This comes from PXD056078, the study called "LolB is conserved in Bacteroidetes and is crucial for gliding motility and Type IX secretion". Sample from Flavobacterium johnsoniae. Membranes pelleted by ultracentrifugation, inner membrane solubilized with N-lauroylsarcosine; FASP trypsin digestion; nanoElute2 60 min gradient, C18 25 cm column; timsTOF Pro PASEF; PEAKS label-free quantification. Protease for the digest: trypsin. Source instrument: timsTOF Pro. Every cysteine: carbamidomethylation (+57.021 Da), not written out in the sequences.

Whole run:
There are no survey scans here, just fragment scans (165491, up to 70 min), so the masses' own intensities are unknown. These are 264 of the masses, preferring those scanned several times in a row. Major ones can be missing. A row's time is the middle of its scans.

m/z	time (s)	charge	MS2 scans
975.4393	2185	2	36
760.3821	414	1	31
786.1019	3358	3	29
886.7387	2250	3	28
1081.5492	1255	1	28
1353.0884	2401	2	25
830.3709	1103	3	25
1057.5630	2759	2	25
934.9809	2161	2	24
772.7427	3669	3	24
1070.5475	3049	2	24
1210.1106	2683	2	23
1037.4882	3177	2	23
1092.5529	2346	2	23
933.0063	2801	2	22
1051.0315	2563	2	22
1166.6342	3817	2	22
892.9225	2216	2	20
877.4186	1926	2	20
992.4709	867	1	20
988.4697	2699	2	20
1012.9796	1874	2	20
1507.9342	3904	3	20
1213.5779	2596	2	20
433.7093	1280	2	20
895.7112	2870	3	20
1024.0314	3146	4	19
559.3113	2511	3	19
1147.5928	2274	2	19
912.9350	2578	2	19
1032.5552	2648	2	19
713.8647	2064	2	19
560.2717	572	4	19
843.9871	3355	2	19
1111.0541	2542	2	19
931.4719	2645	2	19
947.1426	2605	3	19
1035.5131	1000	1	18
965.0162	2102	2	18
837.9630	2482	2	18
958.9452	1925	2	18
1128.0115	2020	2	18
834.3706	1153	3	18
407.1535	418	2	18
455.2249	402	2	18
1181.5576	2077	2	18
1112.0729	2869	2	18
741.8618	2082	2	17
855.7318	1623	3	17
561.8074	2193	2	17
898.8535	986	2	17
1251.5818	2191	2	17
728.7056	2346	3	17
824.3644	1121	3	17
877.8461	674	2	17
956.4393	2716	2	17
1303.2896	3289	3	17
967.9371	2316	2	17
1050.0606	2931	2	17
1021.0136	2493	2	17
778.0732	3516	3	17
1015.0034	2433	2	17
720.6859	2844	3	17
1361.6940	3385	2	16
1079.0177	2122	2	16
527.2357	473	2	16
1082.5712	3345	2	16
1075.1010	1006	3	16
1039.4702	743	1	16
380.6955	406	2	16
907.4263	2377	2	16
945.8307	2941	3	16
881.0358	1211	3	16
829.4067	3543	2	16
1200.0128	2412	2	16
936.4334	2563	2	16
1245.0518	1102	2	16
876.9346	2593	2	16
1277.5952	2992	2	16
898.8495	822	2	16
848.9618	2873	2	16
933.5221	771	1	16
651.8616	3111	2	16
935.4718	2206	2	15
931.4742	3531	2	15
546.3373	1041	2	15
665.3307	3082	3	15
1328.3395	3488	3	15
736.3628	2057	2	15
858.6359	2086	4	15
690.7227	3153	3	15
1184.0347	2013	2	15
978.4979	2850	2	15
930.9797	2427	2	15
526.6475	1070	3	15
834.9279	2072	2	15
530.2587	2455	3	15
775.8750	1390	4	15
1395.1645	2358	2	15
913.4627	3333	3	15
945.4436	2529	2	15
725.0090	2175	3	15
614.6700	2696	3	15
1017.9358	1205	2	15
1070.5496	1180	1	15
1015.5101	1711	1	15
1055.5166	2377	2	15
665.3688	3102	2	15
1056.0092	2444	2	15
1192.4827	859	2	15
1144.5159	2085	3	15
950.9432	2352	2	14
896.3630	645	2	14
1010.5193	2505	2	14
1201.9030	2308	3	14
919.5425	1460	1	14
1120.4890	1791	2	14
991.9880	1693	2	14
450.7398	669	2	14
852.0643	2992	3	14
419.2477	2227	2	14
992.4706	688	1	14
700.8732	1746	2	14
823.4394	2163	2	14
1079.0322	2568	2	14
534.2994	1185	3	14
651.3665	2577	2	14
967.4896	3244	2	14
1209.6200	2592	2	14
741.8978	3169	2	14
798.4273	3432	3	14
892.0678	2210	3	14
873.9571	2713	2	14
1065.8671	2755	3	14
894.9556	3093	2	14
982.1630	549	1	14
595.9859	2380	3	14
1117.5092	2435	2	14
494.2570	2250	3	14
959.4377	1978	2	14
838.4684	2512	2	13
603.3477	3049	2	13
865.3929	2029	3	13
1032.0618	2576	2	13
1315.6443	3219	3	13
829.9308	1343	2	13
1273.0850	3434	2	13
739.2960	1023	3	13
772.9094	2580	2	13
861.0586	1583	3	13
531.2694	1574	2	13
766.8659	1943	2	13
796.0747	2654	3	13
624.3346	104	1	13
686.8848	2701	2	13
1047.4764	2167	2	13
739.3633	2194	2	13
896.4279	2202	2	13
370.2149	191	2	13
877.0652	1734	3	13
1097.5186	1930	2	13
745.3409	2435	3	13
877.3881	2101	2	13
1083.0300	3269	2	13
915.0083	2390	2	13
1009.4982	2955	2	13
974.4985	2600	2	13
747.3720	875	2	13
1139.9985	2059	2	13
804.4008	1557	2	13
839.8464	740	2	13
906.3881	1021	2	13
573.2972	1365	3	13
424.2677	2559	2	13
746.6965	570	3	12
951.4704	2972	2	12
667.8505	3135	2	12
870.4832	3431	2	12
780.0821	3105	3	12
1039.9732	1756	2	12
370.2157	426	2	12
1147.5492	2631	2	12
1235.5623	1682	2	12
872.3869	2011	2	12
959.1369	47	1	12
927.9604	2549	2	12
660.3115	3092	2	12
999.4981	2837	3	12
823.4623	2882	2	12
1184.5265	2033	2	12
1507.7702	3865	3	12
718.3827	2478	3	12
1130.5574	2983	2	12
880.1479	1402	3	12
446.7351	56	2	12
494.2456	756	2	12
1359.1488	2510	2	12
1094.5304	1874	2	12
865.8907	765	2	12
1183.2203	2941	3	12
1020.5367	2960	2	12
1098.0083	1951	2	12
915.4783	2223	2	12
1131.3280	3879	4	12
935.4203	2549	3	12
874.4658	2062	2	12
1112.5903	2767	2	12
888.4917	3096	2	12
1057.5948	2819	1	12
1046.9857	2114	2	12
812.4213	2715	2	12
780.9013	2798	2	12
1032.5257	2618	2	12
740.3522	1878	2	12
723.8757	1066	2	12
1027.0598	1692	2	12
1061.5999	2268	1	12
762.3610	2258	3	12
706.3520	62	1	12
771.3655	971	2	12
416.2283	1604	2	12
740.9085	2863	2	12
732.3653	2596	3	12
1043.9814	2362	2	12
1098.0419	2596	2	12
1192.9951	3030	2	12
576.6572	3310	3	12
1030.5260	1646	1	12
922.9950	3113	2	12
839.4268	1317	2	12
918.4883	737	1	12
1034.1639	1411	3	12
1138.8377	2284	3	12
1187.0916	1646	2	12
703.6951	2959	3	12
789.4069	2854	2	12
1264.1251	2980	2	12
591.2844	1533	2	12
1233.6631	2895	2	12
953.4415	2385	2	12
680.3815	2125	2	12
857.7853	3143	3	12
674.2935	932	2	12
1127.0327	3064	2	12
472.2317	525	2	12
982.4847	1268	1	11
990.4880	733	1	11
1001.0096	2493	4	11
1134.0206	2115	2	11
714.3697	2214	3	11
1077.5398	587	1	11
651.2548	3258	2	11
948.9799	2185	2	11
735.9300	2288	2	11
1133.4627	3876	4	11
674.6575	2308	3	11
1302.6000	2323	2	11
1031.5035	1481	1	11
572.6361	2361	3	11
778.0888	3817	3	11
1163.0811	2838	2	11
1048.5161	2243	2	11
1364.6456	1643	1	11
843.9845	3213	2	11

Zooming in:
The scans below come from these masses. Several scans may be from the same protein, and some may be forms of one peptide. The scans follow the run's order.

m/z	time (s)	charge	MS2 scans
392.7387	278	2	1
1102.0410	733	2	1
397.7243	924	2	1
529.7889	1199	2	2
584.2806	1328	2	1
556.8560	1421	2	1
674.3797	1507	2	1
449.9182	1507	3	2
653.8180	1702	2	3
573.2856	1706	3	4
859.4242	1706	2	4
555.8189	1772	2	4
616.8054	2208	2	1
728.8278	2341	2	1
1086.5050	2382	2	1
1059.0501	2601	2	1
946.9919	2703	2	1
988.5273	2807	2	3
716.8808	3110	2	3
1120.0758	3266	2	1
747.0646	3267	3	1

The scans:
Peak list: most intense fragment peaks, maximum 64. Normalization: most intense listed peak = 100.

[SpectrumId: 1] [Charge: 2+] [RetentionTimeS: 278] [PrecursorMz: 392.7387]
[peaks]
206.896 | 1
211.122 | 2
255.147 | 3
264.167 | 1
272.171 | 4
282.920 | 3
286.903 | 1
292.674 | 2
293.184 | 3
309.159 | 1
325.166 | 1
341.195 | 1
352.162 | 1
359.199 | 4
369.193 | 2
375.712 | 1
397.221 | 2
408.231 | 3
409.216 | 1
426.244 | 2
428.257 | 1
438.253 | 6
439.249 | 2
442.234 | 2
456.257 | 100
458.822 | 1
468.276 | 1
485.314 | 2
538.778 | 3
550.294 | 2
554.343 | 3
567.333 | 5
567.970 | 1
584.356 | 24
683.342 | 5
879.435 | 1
Peak labels: y(2) 272.171 | y(3) 359.199 | y(4) 456.257 | y(5) 584.356 | y(5)^2 292.674 | y(2)-NH3 255.147 | y(3)-H2O 341.195 | y(4)-H2O 438.253 | y(5)-NH3 567.333
Sequences that fit: {"SIKPSPR": "secure, 99%"}

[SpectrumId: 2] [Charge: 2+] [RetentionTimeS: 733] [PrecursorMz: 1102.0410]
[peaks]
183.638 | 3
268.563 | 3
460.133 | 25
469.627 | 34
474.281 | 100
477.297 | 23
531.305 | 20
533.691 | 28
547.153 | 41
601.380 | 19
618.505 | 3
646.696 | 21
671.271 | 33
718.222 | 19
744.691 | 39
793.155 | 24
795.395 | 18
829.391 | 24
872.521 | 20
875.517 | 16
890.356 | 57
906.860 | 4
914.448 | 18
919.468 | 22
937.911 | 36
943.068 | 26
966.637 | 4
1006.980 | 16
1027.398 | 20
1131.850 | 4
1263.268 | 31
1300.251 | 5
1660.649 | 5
Peak labels: no ion series assigned
Sequences that fit: none found

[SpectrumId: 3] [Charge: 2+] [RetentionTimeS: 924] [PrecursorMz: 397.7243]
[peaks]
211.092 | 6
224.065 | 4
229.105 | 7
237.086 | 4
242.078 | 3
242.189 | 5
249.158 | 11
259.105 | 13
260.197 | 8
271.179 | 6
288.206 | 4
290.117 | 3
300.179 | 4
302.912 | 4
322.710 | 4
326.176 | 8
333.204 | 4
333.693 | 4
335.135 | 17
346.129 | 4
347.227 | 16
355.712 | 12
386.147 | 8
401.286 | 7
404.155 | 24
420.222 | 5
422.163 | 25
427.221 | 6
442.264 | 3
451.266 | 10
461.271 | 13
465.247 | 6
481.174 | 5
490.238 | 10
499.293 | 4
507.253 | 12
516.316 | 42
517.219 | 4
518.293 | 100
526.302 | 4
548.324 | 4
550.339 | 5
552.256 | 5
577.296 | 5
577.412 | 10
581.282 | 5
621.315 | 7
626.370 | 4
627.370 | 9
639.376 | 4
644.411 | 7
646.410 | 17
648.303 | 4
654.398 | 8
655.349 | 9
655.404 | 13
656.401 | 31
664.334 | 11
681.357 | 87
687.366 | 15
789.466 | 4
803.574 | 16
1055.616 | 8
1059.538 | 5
Peak labels: y(2) 260.197 | y(3) 347.227 | y(4) 461.271 | y(5) 518.293 | y(6) 681.357 | y(6)-NH3 664.334 | a(2) 249.158 | internal GNS 259.105 | internal YGN 335.135
Sequences that fit: {"LYGNSIK": "secure, 98%"}

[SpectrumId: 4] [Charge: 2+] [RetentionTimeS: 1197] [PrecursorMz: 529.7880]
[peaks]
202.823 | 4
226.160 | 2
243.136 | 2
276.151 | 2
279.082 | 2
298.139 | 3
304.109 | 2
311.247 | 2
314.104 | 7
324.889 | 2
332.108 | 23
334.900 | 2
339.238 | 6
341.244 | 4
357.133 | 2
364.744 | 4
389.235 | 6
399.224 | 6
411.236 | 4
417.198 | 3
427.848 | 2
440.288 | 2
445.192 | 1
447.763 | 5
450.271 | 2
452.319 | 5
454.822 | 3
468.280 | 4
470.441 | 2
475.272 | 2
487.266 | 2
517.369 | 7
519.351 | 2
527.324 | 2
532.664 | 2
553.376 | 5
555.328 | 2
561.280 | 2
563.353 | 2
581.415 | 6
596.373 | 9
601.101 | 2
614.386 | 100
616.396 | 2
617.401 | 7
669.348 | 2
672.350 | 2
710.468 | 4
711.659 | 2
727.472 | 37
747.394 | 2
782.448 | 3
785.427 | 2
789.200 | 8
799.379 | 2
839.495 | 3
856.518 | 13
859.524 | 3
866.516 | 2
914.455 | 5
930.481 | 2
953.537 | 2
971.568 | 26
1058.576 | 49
Peak labels: y(2) 276.151 | y(3) 389.235 | y(5) 614.386 | y(6) 727.472 | y(7) 856.518 | b(3) 332.108 | b(4) 445.192 | y(5)-H2O 596.373 | y(7)-NH3 839.495 | y(8)-H2O 953.537 | b(3)-H2O 314.104 | a(3) 304.109 | a(4) 417.198 | parent 1058.576 | internal LPK 339.238 | internal LPKI 452.319 | internal ELPK 468.280
Sequences that fit: {"SDELPKIEK": "secure, 99%"}

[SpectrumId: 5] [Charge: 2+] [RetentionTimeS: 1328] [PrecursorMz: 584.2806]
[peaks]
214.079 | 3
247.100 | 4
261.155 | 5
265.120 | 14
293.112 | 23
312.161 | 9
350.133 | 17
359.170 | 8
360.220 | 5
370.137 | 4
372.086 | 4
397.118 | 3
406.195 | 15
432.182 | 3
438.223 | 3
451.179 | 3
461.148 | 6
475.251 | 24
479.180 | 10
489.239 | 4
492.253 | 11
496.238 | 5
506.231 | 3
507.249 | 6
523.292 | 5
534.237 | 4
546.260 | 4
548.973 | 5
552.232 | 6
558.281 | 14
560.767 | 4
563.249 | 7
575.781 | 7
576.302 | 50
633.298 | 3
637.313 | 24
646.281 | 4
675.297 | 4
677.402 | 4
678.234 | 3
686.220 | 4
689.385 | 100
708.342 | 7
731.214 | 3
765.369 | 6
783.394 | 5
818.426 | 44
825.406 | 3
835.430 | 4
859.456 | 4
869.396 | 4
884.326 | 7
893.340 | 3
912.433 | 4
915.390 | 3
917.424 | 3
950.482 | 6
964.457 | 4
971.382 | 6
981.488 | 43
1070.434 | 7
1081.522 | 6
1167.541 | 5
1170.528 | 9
Peak labels: y(2) 261.155 | y(3) 360.220 | y(4) 475.251 | y(5) 576.302 | y(6) 689.385 | y(7) 818.426 | y(8) 981.488 | b(3) 350.133 | b(4) 479.180 | y(5)-H2O 558.281 | y(8)-NH3 964.457 | b(6)-H2O 675.297 | a(4) 451.179 | internal EY-CO 265.120 | internal EY 293.112 | internal YEI 406.195
Sequences that fit: {"GEYEITDVNK": "secure, 99%"}

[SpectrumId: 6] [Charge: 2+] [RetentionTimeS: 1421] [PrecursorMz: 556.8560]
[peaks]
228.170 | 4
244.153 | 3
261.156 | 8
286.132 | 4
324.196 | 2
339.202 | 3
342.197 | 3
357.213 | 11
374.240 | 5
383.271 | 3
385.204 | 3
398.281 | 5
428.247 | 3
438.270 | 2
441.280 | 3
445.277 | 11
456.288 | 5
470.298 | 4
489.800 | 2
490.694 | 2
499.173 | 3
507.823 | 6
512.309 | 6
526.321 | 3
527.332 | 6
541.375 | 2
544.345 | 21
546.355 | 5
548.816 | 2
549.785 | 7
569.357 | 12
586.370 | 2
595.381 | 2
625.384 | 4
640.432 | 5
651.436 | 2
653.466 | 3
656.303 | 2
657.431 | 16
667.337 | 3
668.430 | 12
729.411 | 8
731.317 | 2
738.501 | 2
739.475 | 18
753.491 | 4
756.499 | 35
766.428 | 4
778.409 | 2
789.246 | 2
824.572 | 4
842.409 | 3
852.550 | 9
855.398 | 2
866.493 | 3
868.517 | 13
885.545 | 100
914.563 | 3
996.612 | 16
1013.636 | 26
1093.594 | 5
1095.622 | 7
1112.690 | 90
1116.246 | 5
Peak labels: y(2) 261.156 | y(3) 374.240 | y(4) 445.277 | y(5) 544.345 | y(6) 657.431 | y(7) 756.499 | y(8) 885.545 | y(9) 1013.636 | b(2) 228.170 | b(3) 357.213 | b(4) 456.288 | b(6) 668.430 | b(7) 739.475 | b(8) 852.550 | y(4)-NH3 428.247 | y(8)-NH3 868.517 | y(9)-NH3 996.612 | b(3)-H2O 339.202 | b(4)-H2O 438.270 | internal KEVI 470.298
Sequences that fit: {"VKEVIVAINK": "secure, 99%"}

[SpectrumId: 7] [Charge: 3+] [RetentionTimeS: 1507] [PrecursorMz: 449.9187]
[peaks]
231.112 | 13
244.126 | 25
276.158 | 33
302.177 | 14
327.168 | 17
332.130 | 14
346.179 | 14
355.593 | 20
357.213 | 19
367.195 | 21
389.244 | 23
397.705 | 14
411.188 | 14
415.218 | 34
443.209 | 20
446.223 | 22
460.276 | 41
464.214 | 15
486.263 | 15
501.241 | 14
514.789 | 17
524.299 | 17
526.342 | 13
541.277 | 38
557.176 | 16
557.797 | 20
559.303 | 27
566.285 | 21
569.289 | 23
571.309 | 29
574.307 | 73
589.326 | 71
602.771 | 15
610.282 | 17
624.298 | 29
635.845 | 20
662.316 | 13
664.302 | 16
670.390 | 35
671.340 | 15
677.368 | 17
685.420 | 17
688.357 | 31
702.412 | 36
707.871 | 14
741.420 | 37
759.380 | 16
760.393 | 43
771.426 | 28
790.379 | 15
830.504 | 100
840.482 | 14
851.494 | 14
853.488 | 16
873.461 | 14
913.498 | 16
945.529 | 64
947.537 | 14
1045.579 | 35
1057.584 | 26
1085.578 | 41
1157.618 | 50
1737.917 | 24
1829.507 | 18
Peak labels: y(2) 276.158 | y(3) 389.244 | y(4) 460.276 | y(5) 589.326 | y(6) 702.412 | y(7) 830.504 | y(8) 945.529 | b(3) 302.177 | y(5)-H2O 571.309 | y(9)-H2O^2 514.789 | b(7)-H2O 741.420 | internal DKIE 486.263
Sequences that fit: {"SLTTDKIEAIEK": "secure, 99%"}

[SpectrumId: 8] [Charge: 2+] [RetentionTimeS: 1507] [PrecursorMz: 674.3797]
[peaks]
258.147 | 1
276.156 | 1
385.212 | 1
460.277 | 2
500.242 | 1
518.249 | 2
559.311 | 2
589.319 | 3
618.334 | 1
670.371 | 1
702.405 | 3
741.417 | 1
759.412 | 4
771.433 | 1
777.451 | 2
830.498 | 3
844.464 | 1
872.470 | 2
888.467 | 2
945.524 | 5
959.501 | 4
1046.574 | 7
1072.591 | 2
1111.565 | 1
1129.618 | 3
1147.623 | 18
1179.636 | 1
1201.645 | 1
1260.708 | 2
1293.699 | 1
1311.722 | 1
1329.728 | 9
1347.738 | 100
The same neutral mass as scan 7, at another charge and at about the same time. Shared peaks include scan 7's y(2), y(4), y(5), y(6), y(7) and y(8).
Peak labels: y(2) 276.156 | y(4) 460.277 | y(5) 589.319 | y(6) 702.405 | y(7) 830.498 | y(8) 945.524 | y(9) 1046.574 | y(10) 1147.623 | y(11) 1260.708 | b(5) 518.249 | b(8) 888.467 | b(9) 959.501 | b(10) 1072.591 | y(2)-H2O 258.147 | y(10)-H2O 1129.618 | b(4)-H2O 385.212 | b(7)-H2O 741.417 | parent 1347.738
Sequences that fit: {"SLTTDKIEAIEK": "probable, 90%"}

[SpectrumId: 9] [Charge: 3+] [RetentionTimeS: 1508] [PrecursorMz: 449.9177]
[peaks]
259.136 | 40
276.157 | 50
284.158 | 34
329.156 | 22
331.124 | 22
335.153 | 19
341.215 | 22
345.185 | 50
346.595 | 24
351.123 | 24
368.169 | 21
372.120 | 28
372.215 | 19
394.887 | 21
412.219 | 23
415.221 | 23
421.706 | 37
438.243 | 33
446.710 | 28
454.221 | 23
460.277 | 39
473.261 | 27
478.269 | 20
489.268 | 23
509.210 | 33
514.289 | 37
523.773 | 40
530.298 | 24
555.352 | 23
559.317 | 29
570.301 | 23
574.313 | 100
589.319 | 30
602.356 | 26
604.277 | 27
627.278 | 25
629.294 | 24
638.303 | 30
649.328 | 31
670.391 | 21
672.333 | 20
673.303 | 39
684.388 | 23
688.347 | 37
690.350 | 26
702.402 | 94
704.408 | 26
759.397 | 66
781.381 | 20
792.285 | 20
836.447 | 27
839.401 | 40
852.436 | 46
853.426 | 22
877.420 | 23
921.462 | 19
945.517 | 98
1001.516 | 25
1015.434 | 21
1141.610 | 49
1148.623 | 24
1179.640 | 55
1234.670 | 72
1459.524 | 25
Same precursor as scan 7 and at about the same time. Recurring here: scan 7's y(2), y(4), y(5), y(6) and y(8).
Peak labels: y(2) 276.157 | y(4) 460.277 | y(5) 589.319 | y(6) 702.402 | y(8) 945.517 | y(8)^2 473.261 | y(10)^2 574.313 | y(3)-NH3 372.215 | y(6)-H2O 684.388 | b(3)-H2O 284.158
Sequences that fit: {"SLTTDKIEAIEK": "secure, 99%"}

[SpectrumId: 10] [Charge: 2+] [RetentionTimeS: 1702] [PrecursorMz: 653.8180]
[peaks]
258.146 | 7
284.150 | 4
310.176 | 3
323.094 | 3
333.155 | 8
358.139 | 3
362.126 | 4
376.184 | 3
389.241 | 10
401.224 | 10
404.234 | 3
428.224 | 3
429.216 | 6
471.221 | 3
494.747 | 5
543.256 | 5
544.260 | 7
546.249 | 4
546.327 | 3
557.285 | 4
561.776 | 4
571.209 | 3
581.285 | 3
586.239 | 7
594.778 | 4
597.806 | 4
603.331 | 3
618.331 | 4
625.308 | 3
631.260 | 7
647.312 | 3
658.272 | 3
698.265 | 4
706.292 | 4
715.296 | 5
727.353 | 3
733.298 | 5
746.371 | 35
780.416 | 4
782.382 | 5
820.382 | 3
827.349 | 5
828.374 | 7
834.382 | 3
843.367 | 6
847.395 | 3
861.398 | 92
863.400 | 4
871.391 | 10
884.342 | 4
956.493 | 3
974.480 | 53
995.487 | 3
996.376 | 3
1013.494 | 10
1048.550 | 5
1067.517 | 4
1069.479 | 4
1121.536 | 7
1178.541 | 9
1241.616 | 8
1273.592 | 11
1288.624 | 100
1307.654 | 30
Peak labels: y(3) 389.241 | y(6) 746.371 | y(7) 861.398 | y(8) 974.480 | b(3) 333.155 | y(2)-H2O 258.146 | b(4)-NH3 429.216 | b(5)-H2O 543.256 | internal DNQ 358.139 | internal DNQL 471.221
Sequences that fit: {"QGFIDDNQLEK": "secure, 99%"}

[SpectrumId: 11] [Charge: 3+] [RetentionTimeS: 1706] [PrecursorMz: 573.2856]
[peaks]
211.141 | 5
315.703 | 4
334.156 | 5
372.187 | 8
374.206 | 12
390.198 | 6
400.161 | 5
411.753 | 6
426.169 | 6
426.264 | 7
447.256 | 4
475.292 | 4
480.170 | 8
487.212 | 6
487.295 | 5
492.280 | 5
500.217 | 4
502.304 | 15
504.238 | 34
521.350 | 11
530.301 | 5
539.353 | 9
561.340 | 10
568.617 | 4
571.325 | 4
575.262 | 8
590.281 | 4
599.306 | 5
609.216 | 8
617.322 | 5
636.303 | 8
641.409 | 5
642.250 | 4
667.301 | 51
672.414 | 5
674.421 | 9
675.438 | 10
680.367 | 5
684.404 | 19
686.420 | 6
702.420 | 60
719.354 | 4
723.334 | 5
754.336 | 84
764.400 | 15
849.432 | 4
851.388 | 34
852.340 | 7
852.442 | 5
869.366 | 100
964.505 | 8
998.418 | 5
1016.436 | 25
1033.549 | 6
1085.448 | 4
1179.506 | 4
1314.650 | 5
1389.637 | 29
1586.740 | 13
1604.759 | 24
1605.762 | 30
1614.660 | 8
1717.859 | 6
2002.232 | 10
Peak labels: y(3) 390.198 | y(4) 504.238 | y(5) 667.301 | y(5)^2 334.156 | y(6) 754.336 | y(7) 869.366 | y(8) 1016.436 | y(9) 1179.506 | y(11) 1389.637 | y(13) 1604.759 | b(4) 426.264 | b(5) 539.353 | b(6) 702.420 | b(8) 964.505 | y(3)-H2O 372.187 | y(4)-NH3 487.212 | y(7)-NH3 852.340 | y(8)-H2O 998.418 | y(13)-H2O 1586.740 | b(5)-H2O 521.350 | b(6)-H2O 684.404 | b(9)-H2O 1033.549 | b(10)-NH3^2 599.306 | a(6) 674.421 | internal PLY 374.206 | internal YFD 426.169 | internal DSYN 480.170 | internal KPLY 502.304 | internal PLYFD 636.303 | internal PLYFDS 723.334 | y(13) isotope 1605.762
Sequences that fit: {"LSKPLYFDSYNENK": "secure, 99%"}

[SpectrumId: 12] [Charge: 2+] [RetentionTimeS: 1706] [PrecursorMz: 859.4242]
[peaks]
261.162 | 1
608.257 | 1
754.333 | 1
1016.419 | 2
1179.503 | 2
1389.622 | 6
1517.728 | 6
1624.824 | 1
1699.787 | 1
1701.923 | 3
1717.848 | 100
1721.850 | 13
Same neutral mass as scan 11, in a different charge state and at about the same time. Shared peaks include scan 11's y(6), y(8), y(9) and y(11).
Peak labels: y(6) 754.333 | y(8) 1016.419 | y(9) 1179.503 | y(11) 1389.622 | y(12) 1517.728
Sequences that fit: {"LSKPLYFDSYNENK": "probable, 90%"}

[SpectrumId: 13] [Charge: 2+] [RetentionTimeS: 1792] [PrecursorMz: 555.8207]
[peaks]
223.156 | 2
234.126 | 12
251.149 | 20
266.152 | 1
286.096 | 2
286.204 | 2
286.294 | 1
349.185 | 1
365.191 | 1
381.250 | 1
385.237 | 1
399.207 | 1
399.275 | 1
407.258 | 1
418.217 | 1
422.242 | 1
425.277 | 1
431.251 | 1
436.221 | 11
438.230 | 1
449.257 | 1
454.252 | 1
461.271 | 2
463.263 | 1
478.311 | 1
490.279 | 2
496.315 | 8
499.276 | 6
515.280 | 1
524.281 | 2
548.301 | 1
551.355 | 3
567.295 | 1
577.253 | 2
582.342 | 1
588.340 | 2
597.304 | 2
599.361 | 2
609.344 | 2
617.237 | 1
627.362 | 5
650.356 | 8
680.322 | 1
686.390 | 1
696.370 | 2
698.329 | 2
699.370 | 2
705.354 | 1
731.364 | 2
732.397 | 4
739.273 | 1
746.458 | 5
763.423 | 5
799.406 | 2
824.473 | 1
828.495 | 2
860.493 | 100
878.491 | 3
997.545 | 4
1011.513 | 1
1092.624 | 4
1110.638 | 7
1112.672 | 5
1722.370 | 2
Peak labels: y(3) 365.191 | y(4) 436.221 | y(6) 650.356 | y(7) 763.423 | y(8) 860.493 | y(9) 997.545 | y(9)^2 499.276 | b(2) 251.149 | b(7) 746.458 | y(4)-H2O 418.217 | y(5)-H2O^2 266.152 | y(8)-NH3^2 422.242 | y(9)-H2O^2 490.279 | a(2) 223.156 | parent 1110.638 | internal PLTL 425.277 | internal PLTLA 496.315
Sequences that fit: {"LHPLTLAMSK": "secure, 99%"}

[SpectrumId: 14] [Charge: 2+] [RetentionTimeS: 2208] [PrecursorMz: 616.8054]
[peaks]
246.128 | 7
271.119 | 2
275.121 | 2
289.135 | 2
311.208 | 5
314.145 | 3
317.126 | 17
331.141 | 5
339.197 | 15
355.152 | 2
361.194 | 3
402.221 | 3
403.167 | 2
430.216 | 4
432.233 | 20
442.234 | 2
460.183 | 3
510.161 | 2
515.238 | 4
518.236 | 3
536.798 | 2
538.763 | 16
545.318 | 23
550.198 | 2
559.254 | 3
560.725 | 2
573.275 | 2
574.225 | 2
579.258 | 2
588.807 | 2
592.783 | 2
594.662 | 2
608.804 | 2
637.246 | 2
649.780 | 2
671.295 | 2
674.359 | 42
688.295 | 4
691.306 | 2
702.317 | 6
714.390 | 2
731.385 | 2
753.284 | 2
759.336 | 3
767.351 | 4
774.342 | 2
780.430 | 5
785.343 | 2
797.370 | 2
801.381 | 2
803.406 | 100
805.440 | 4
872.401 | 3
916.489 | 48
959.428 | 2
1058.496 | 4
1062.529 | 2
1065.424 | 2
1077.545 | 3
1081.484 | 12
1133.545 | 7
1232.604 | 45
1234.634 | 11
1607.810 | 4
Peak labels: y(2) 361.194 | y(3) 432.233 | y(4) 545.318 | y(5) 674.359 | y(6) 803.406 | y(7) 916.489 | y(8)^2 538.763 | y(9) 1133.545 | b(3) 317.126 | b(4) 430.216 | b(5) 559.254 | b(6) 688.295 | b(7) 801.381 | b(8) 872.401 | b(9) 1058.496 | a(3) 289.135 | parent 1232.604 | internal GCI 331.141 | internal CIE 403.167 | internal GCIE 460.183
Sequences that fit: {"VGCIEEIAWR": "secure, 99%"}

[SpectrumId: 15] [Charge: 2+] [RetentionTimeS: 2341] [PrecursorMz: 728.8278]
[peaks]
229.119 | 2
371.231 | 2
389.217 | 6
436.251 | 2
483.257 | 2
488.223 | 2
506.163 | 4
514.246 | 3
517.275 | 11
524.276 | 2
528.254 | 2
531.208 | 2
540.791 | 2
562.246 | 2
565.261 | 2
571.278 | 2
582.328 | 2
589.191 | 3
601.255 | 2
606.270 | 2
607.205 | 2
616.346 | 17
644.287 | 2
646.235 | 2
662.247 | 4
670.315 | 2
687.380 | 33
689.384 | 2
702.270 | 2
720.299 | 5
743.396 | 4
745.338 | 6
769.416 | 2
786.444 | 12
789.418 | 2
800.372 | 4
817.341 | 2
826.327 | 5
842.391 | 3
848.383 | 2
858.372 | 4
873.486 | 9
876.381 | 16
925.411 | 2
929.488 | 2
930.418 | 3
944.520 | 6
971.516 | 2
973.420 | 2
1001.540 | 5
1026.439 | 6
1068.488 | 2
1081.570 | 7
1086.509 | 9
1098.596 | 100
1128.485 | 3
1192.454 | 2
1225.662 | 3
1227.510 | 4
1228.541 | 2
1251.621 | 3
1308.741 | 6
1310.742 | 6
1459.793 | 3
Peak labels: y(6) 826.327 | y(8) 1026.439 | y(10) 1228.541 | b(2) 229.119 | b(5)-H2O 514.246 | parent-NH3^2 720.299
Sequences that fit: {"DITTTVCWMDSK": "probable, 90%"}
Further peaks fit a co-eluting peptide: GVITDSDGMPLPGASVAVQGGQK (3+), giving b(4) 371.231 | y(4) 389.217 | y(5) 517.275 | y(7) 687.380 | b(8) 745.338 | y(8) 786.444 | b(9) 876.381 | y(10) 944.520 | y(11) 1001.540 | b(11) 1086.509 | y(12) 1098.596

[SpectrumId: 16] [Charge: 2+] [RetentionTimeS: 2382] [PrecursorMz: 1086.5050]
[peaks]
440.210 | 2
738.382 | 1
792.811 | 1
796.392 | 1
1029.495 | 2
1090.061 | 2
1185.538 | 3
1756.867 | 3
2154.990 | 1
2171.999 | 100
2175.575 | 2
Peak labels: y(16) 1756.867 | parent 2171.999
Sequences that fit: {"DNADPEGGVIFAYHVADPER": "uncertain, 60%"}

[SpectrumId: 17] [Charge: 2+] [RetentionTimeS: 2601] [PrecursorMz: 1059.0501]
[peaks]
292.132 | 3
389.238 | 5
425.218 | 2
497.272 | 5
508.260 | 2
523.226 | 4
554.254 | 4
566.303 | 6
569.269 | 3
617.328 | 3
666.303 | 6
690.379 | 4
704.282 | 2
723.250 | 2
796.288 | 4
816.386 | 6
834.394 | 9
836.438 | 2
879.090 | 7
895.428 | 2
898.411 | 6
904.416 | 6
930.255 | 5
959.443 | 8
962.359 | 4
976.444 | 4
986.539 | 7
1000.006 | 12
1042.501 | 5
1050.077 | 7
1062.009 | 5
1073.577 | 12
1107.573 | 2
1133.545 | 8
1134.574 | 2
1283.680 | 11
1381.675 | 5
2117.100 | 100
Peak labels: y(10) 986.539 | y(11) 1073.577 | y(13) 1283.680 | b(7) 834.394 | y(14)-NH3^2 690.379 | b(6)-NH3 704.282 | b(7)-H2O 816.386 | parent 2117.100
Sequences that fit: {"EQNVSYIPLSAINGGNVVDK": "uncertain, 60%"}

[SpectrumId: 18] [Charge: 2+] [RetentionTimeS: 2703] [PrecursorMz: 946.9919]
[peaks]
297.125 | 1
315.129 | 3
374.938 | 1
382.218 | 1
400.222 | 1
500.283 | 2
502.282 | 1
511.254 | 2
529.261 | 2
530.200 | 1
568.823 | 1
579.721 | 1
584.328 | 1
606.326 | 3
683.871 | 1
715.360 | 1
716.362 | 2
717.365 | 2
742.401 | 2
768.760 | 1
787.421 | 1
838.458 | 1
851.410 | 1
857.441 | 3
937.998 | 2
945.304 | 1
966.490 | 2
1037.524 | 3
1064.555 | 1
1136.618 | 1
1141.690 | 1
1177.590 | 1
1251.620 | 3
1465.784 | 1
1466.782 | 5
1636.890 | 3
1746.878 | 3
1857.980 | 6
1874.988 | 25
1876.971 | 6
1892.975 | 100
Peak labels: y(6) 716.362 | y(8) 966.490 | y(9) 1037.524 | y(10) 1136.618 | y(11) 1251.620 | y(13) 1465.784 | b(3) 315.129 | b(5) 529.261 | b(10) 1064.555 | b(16) 1746.878 | b(3)-H2O 297.125 | b(5)-H2O 511.254 | parent-H2O^2 937.998 | parent 1892.975
Sequences that fit: {"EQGITIDVAHIYFSTAK": "probable, 90%"}

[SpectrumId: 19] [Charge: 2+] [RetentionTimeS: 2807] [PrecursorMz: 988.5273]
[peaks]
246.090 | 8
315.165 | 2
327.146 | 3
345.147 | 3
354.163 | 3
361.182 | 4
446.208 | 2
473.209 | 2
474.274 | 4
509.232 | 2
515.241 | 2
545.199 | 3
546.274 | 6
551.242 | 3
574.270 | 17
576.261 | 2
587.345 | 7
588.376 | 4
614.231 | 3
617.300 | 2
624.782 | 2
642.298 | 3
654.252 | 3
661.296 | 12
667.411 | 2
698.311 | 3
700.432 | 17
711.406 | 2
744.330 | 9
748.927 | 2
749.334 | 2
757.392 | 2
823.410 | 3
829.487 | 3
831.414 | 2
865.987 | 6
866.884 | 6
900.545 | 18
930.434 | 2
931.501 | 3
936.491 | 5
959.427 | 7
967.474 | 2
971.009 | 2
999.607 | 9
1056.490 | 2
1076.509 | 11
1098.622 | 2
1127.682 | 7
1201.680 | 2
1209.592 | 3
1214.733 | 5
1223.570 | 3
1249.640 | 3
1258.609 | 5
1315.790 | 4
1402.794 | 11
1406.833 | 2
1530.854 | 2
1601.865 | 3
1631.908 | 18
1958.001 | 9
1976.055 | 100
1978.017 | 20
Peak labels: y(3) 361.182 | y(4) 474.274 | y(5) 587.345 | y(6) 700.432 | y(8) 900.545 | y(9) 999.607 | y(10) 1127.682 | y(11) 1214.733 | y(13) 1402.794 | y(15) 1530.854 | y(16) 1631.908 | y(17)^2 865.987 | y(18)^2 931.501 | b(2) 246.090 | b(4) 446.208 | b(6) 574.270 | b(7) 661.296 | b(11) 1076.509 | b(3)-H2O 327.146 | b(8)-H2O 744.330 | b(10)-H2O 959.427 | b(13)-H2O 1258.609 | a(6) 546.274 | parent 1976.055 | internal SQV 315.165
Sequences that fit: {"NMVTGASTSQVSIILIDAR": "secure, 99%"}

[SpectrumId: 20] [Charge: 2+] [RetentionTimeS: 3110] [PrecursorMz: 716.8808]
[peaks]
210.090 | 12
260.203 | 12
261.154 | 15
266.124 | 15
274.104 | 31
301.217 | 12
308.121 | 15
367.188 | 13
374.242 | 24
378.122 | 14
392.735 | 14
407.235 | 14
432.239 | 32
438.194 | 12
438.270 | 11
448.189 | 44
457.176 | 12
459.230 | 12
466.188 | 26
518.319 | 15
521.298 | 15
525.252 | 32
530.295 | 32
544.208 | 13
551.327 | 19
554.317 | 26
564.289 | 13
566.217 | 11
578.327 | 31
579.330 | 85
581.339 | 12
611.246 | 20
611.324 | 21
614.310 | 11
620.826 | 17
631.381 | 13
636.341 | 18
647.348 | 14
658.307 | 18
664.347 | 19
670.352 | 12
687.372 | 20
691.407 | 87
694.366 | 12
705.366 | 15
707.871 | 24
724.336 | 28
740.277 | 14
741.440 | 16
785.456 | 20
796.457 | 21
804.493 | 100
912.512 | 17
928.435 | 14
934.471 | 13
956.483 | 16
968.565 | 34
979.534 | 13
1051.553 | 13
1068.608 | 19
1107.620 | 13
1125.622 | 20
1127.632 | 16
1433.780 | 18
Peak labels: y(2) 261.154 | y(3) 374.242 | y(4) 521.298 | y(5) 578.327 | y(6) 691.407 | y(7) 804.493 | y(9) 1068.608 | y(10) 1125.622 | b(3) 308.121 | b(5) 466.188 | y(10)-H2O 1107.620 | y(10)-H2O^2 554.317 | y(11)-NH3^2 636.341 | y(12)-H2O^2 664.347 | b(6)-H2O 611.246 | b(7)-H2O 724.336 | a(5) 438.194 | parent-H2O^2 707.871
Sequences that fit: {"SGYGTYLLGFLNK": "secure, 99%"}

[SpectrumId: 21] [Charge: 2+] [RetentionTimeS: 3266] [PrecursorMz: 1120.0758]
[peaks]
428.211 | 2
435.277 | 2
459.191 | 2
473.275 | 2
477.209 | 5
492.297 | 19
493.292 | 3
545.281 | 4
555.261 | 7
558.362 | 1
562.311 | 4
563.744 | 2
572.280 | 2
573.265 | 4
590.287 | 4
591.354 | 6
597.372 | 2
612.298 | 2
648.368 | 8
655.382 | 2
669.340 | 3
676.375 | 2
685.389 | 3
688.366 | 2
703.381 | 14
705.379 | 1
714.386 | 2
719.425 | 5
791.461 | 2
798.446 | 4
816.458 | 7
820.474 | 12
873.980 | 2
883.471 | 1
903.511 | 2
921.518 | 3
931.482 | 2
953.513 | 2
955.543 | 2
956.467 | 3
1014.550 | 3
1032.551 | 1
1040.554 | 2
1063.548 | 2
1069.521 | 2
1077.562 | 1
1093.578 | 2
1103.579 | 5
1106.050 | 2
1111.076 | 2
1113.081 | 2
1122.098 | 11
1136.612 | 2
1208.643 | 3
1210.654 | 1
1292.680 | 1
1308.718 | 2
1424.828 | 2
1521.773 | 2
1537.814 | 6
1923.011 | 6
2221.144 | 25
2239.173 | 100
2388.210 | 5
Peak labels: y(3) 435.277 | y(4) 492.297 | y(5) 591.354 | y(7) 719.425 | y(8) 820.474 | y(9) 921.518 | y(11) 1136.612 | y(13) 1308.718 | y(18)^2 955.543 | b(5) 477.209 | b(6) 590.287 | b(7) 703.381 | b(8) 816.458 | b(9) 931.482 | b(10) 1032.551 | b(11) 1103.579 | y(9)-H2O 903.511 | b(5)-H2O 459.191 | b(6)-H2O 572.280 | b(6)-NH3 573.265 | b(8)-H2O 798.446 | b(10)-H2O 1014.550 | parent-H2O^2 1111.076 | parent 2239.173
Sequences that fit: {"SNGAFILIDTATNTTAGVGFIR": "probable, 90%"}

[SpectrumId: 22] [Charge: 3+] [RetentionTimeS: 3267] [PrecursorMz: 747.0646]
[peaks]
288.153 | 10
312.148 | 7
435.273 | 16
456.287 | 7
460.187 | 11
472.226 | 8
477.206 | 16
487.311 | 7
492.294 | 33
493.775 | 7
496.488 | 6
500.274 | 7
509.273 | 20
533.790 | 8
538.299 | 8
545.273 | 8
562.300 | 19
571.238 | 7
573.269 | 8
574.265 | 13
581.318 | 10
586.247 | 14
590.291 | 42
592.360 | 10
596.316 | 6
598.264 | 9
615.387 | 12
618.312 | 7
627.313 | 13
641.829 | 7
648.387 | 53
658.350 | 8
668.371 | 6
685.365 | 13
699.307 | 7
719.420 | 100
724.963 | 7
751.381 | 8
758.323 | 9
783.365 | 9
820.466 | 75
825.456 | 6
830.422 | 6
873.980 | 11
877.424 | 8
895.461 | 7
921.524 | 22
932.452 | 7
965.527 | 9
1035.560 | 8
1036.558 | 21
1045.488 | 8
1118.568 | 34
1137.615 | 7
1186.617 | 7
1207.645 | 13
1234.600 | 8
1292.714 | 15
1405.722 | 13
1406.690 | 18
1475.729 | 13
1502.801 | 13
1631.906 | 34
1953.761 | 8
The same neutral mass as scan 21, at another charge and at about the same time. The peaks in common include scan 21's b(5), b(6), y(3), y(4), y(7), y(8) and y(9).
Peak labels: y(3) 435.273 | y(4) 492.294 | y(6) 648.387 | y(7) 719.420 | y(8) 820.466 | y(9) 921.524 | y(10) 1035.560 | y(12) 1207.645 | y(16)^2 825.456 | b(5) 477.206 | b(6) 590.291 | y(10)-H2O^2 509.273 | y(14)-H2O 1405.722 | y(14)-NH3 1406.690 | y(16)-H2O 1631.906 | b(5)-NH3 460.187 | b(6)-NH3 573.269 | b(7)-H2O 685.365 | b(12)-H2O 1186.617 | a(6) 562.300
Sequences that fit: {"SNGAFILIDTATNTTAGVGFIR": "probable, 90%"}

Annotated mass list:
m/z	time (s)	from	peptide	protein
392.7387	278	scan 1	SIKPSPR	Glucose-1-phosphate thymidylyltransferase (A5FN46)
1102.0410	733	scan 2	unknown	-
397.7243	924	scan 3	LYGNSIK	sulfate adenylyltransferase (A0A1J7BW58)
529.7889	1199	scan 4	SDELPKIEK	sulfate adenylyltransferase (A0A1J7BW58)
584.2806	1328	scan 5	GEYEITDVNK	Glucose-1-phosphate thymidylyltransferase (A5FN46)
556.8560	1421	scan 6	VKEVIVAINK	sulfate adenylyltransferase (A0A1J7BW58)
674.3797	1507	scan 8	SLTTDKIEAIEK	sulfate adenylyltransferase (A0A1J7BW58)
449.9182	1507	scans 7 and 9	SLTTDKIEAIEK	sulfate adenylyltransferase (A0A1J7BW58)
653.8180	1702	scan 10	QGFIDDNQLEK	Glucose-1-phosphate thymidylyltransferase (A5FN46)
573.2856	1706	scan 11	LSKPLYFDSYNENK	sulfate adenylyltransferase (A0A1J7BW58)
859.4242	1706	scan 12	LSKPLYFDSYNENK	sulfate adenylyltransferase (A0A1J7BW58)
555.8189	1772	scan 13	LHPLTLAMSK	Glucose-1-phosphate thymidylyltransferase (A5FN46)
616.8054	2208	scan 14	VGCIEEIAWR	Glucose-1-phosphate thymidylyltransferase (A5FN46)
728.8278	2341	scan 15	DITTTVCWMDSK	sulfate adenylyltransferase (A0A1J7BW58)
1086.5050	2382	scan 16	DNADPEGGVIFAYHVADPER (uncertain)	Glucose-1-phosphate thymidylyltransferase (A5FN46), if the peptide is right
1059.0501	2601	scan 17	EQNVSYIPLSAINGGNVVDK (uncertain)	sulfate adenylyltransferase (A0A1J7BW58), if the peptide is right
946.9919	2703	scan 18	EQGITIDVAHIYFSTAK	sulfate adenylyltransferase (A0A1J7BW58)
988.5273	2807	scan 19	NMVTGASTSQVSIILIDAR	sulfate adenylyltransferase (A0A1J7BW58)
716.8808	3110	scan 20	SGYGTYLLGFLNK	Glucose-1-phosphate thymidylyltransferase (A5FN46)
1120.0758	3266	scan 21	SNGAFILIDTATNTTAGVGFIR	sulfate adenylyltransferase (A0A1J7BW58)
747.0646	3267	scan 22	SNGAFILIDTATNTTAGVGFIR	sulfate adenylyltransferase (A0A1J7BW58)

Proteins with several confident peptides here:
- Scans 1, 5, 10, 13, 14 and 20: 6 peptides of Glucose-1-phosphate thymidylyltransferase (Fjoh_0331, A5FN46). These scans cover residues 14-23, 185-201, 247-267 and 275-287 of its 291 residues. Scan 16 may belong here too.
- Scans 3, 4, 6, 7, 8, 9, 11, 12, 15, 18, 19, 21 and 22: 9 peptides of sulfate adenylyltransferase (BKM63_08505, A0A1J7BW58). These scans cover residues 29-40, 64-80, 97-115, 134-143, 246-252, 306-326 and 379-414 of its 414 residues. Scan 17 may belong here too.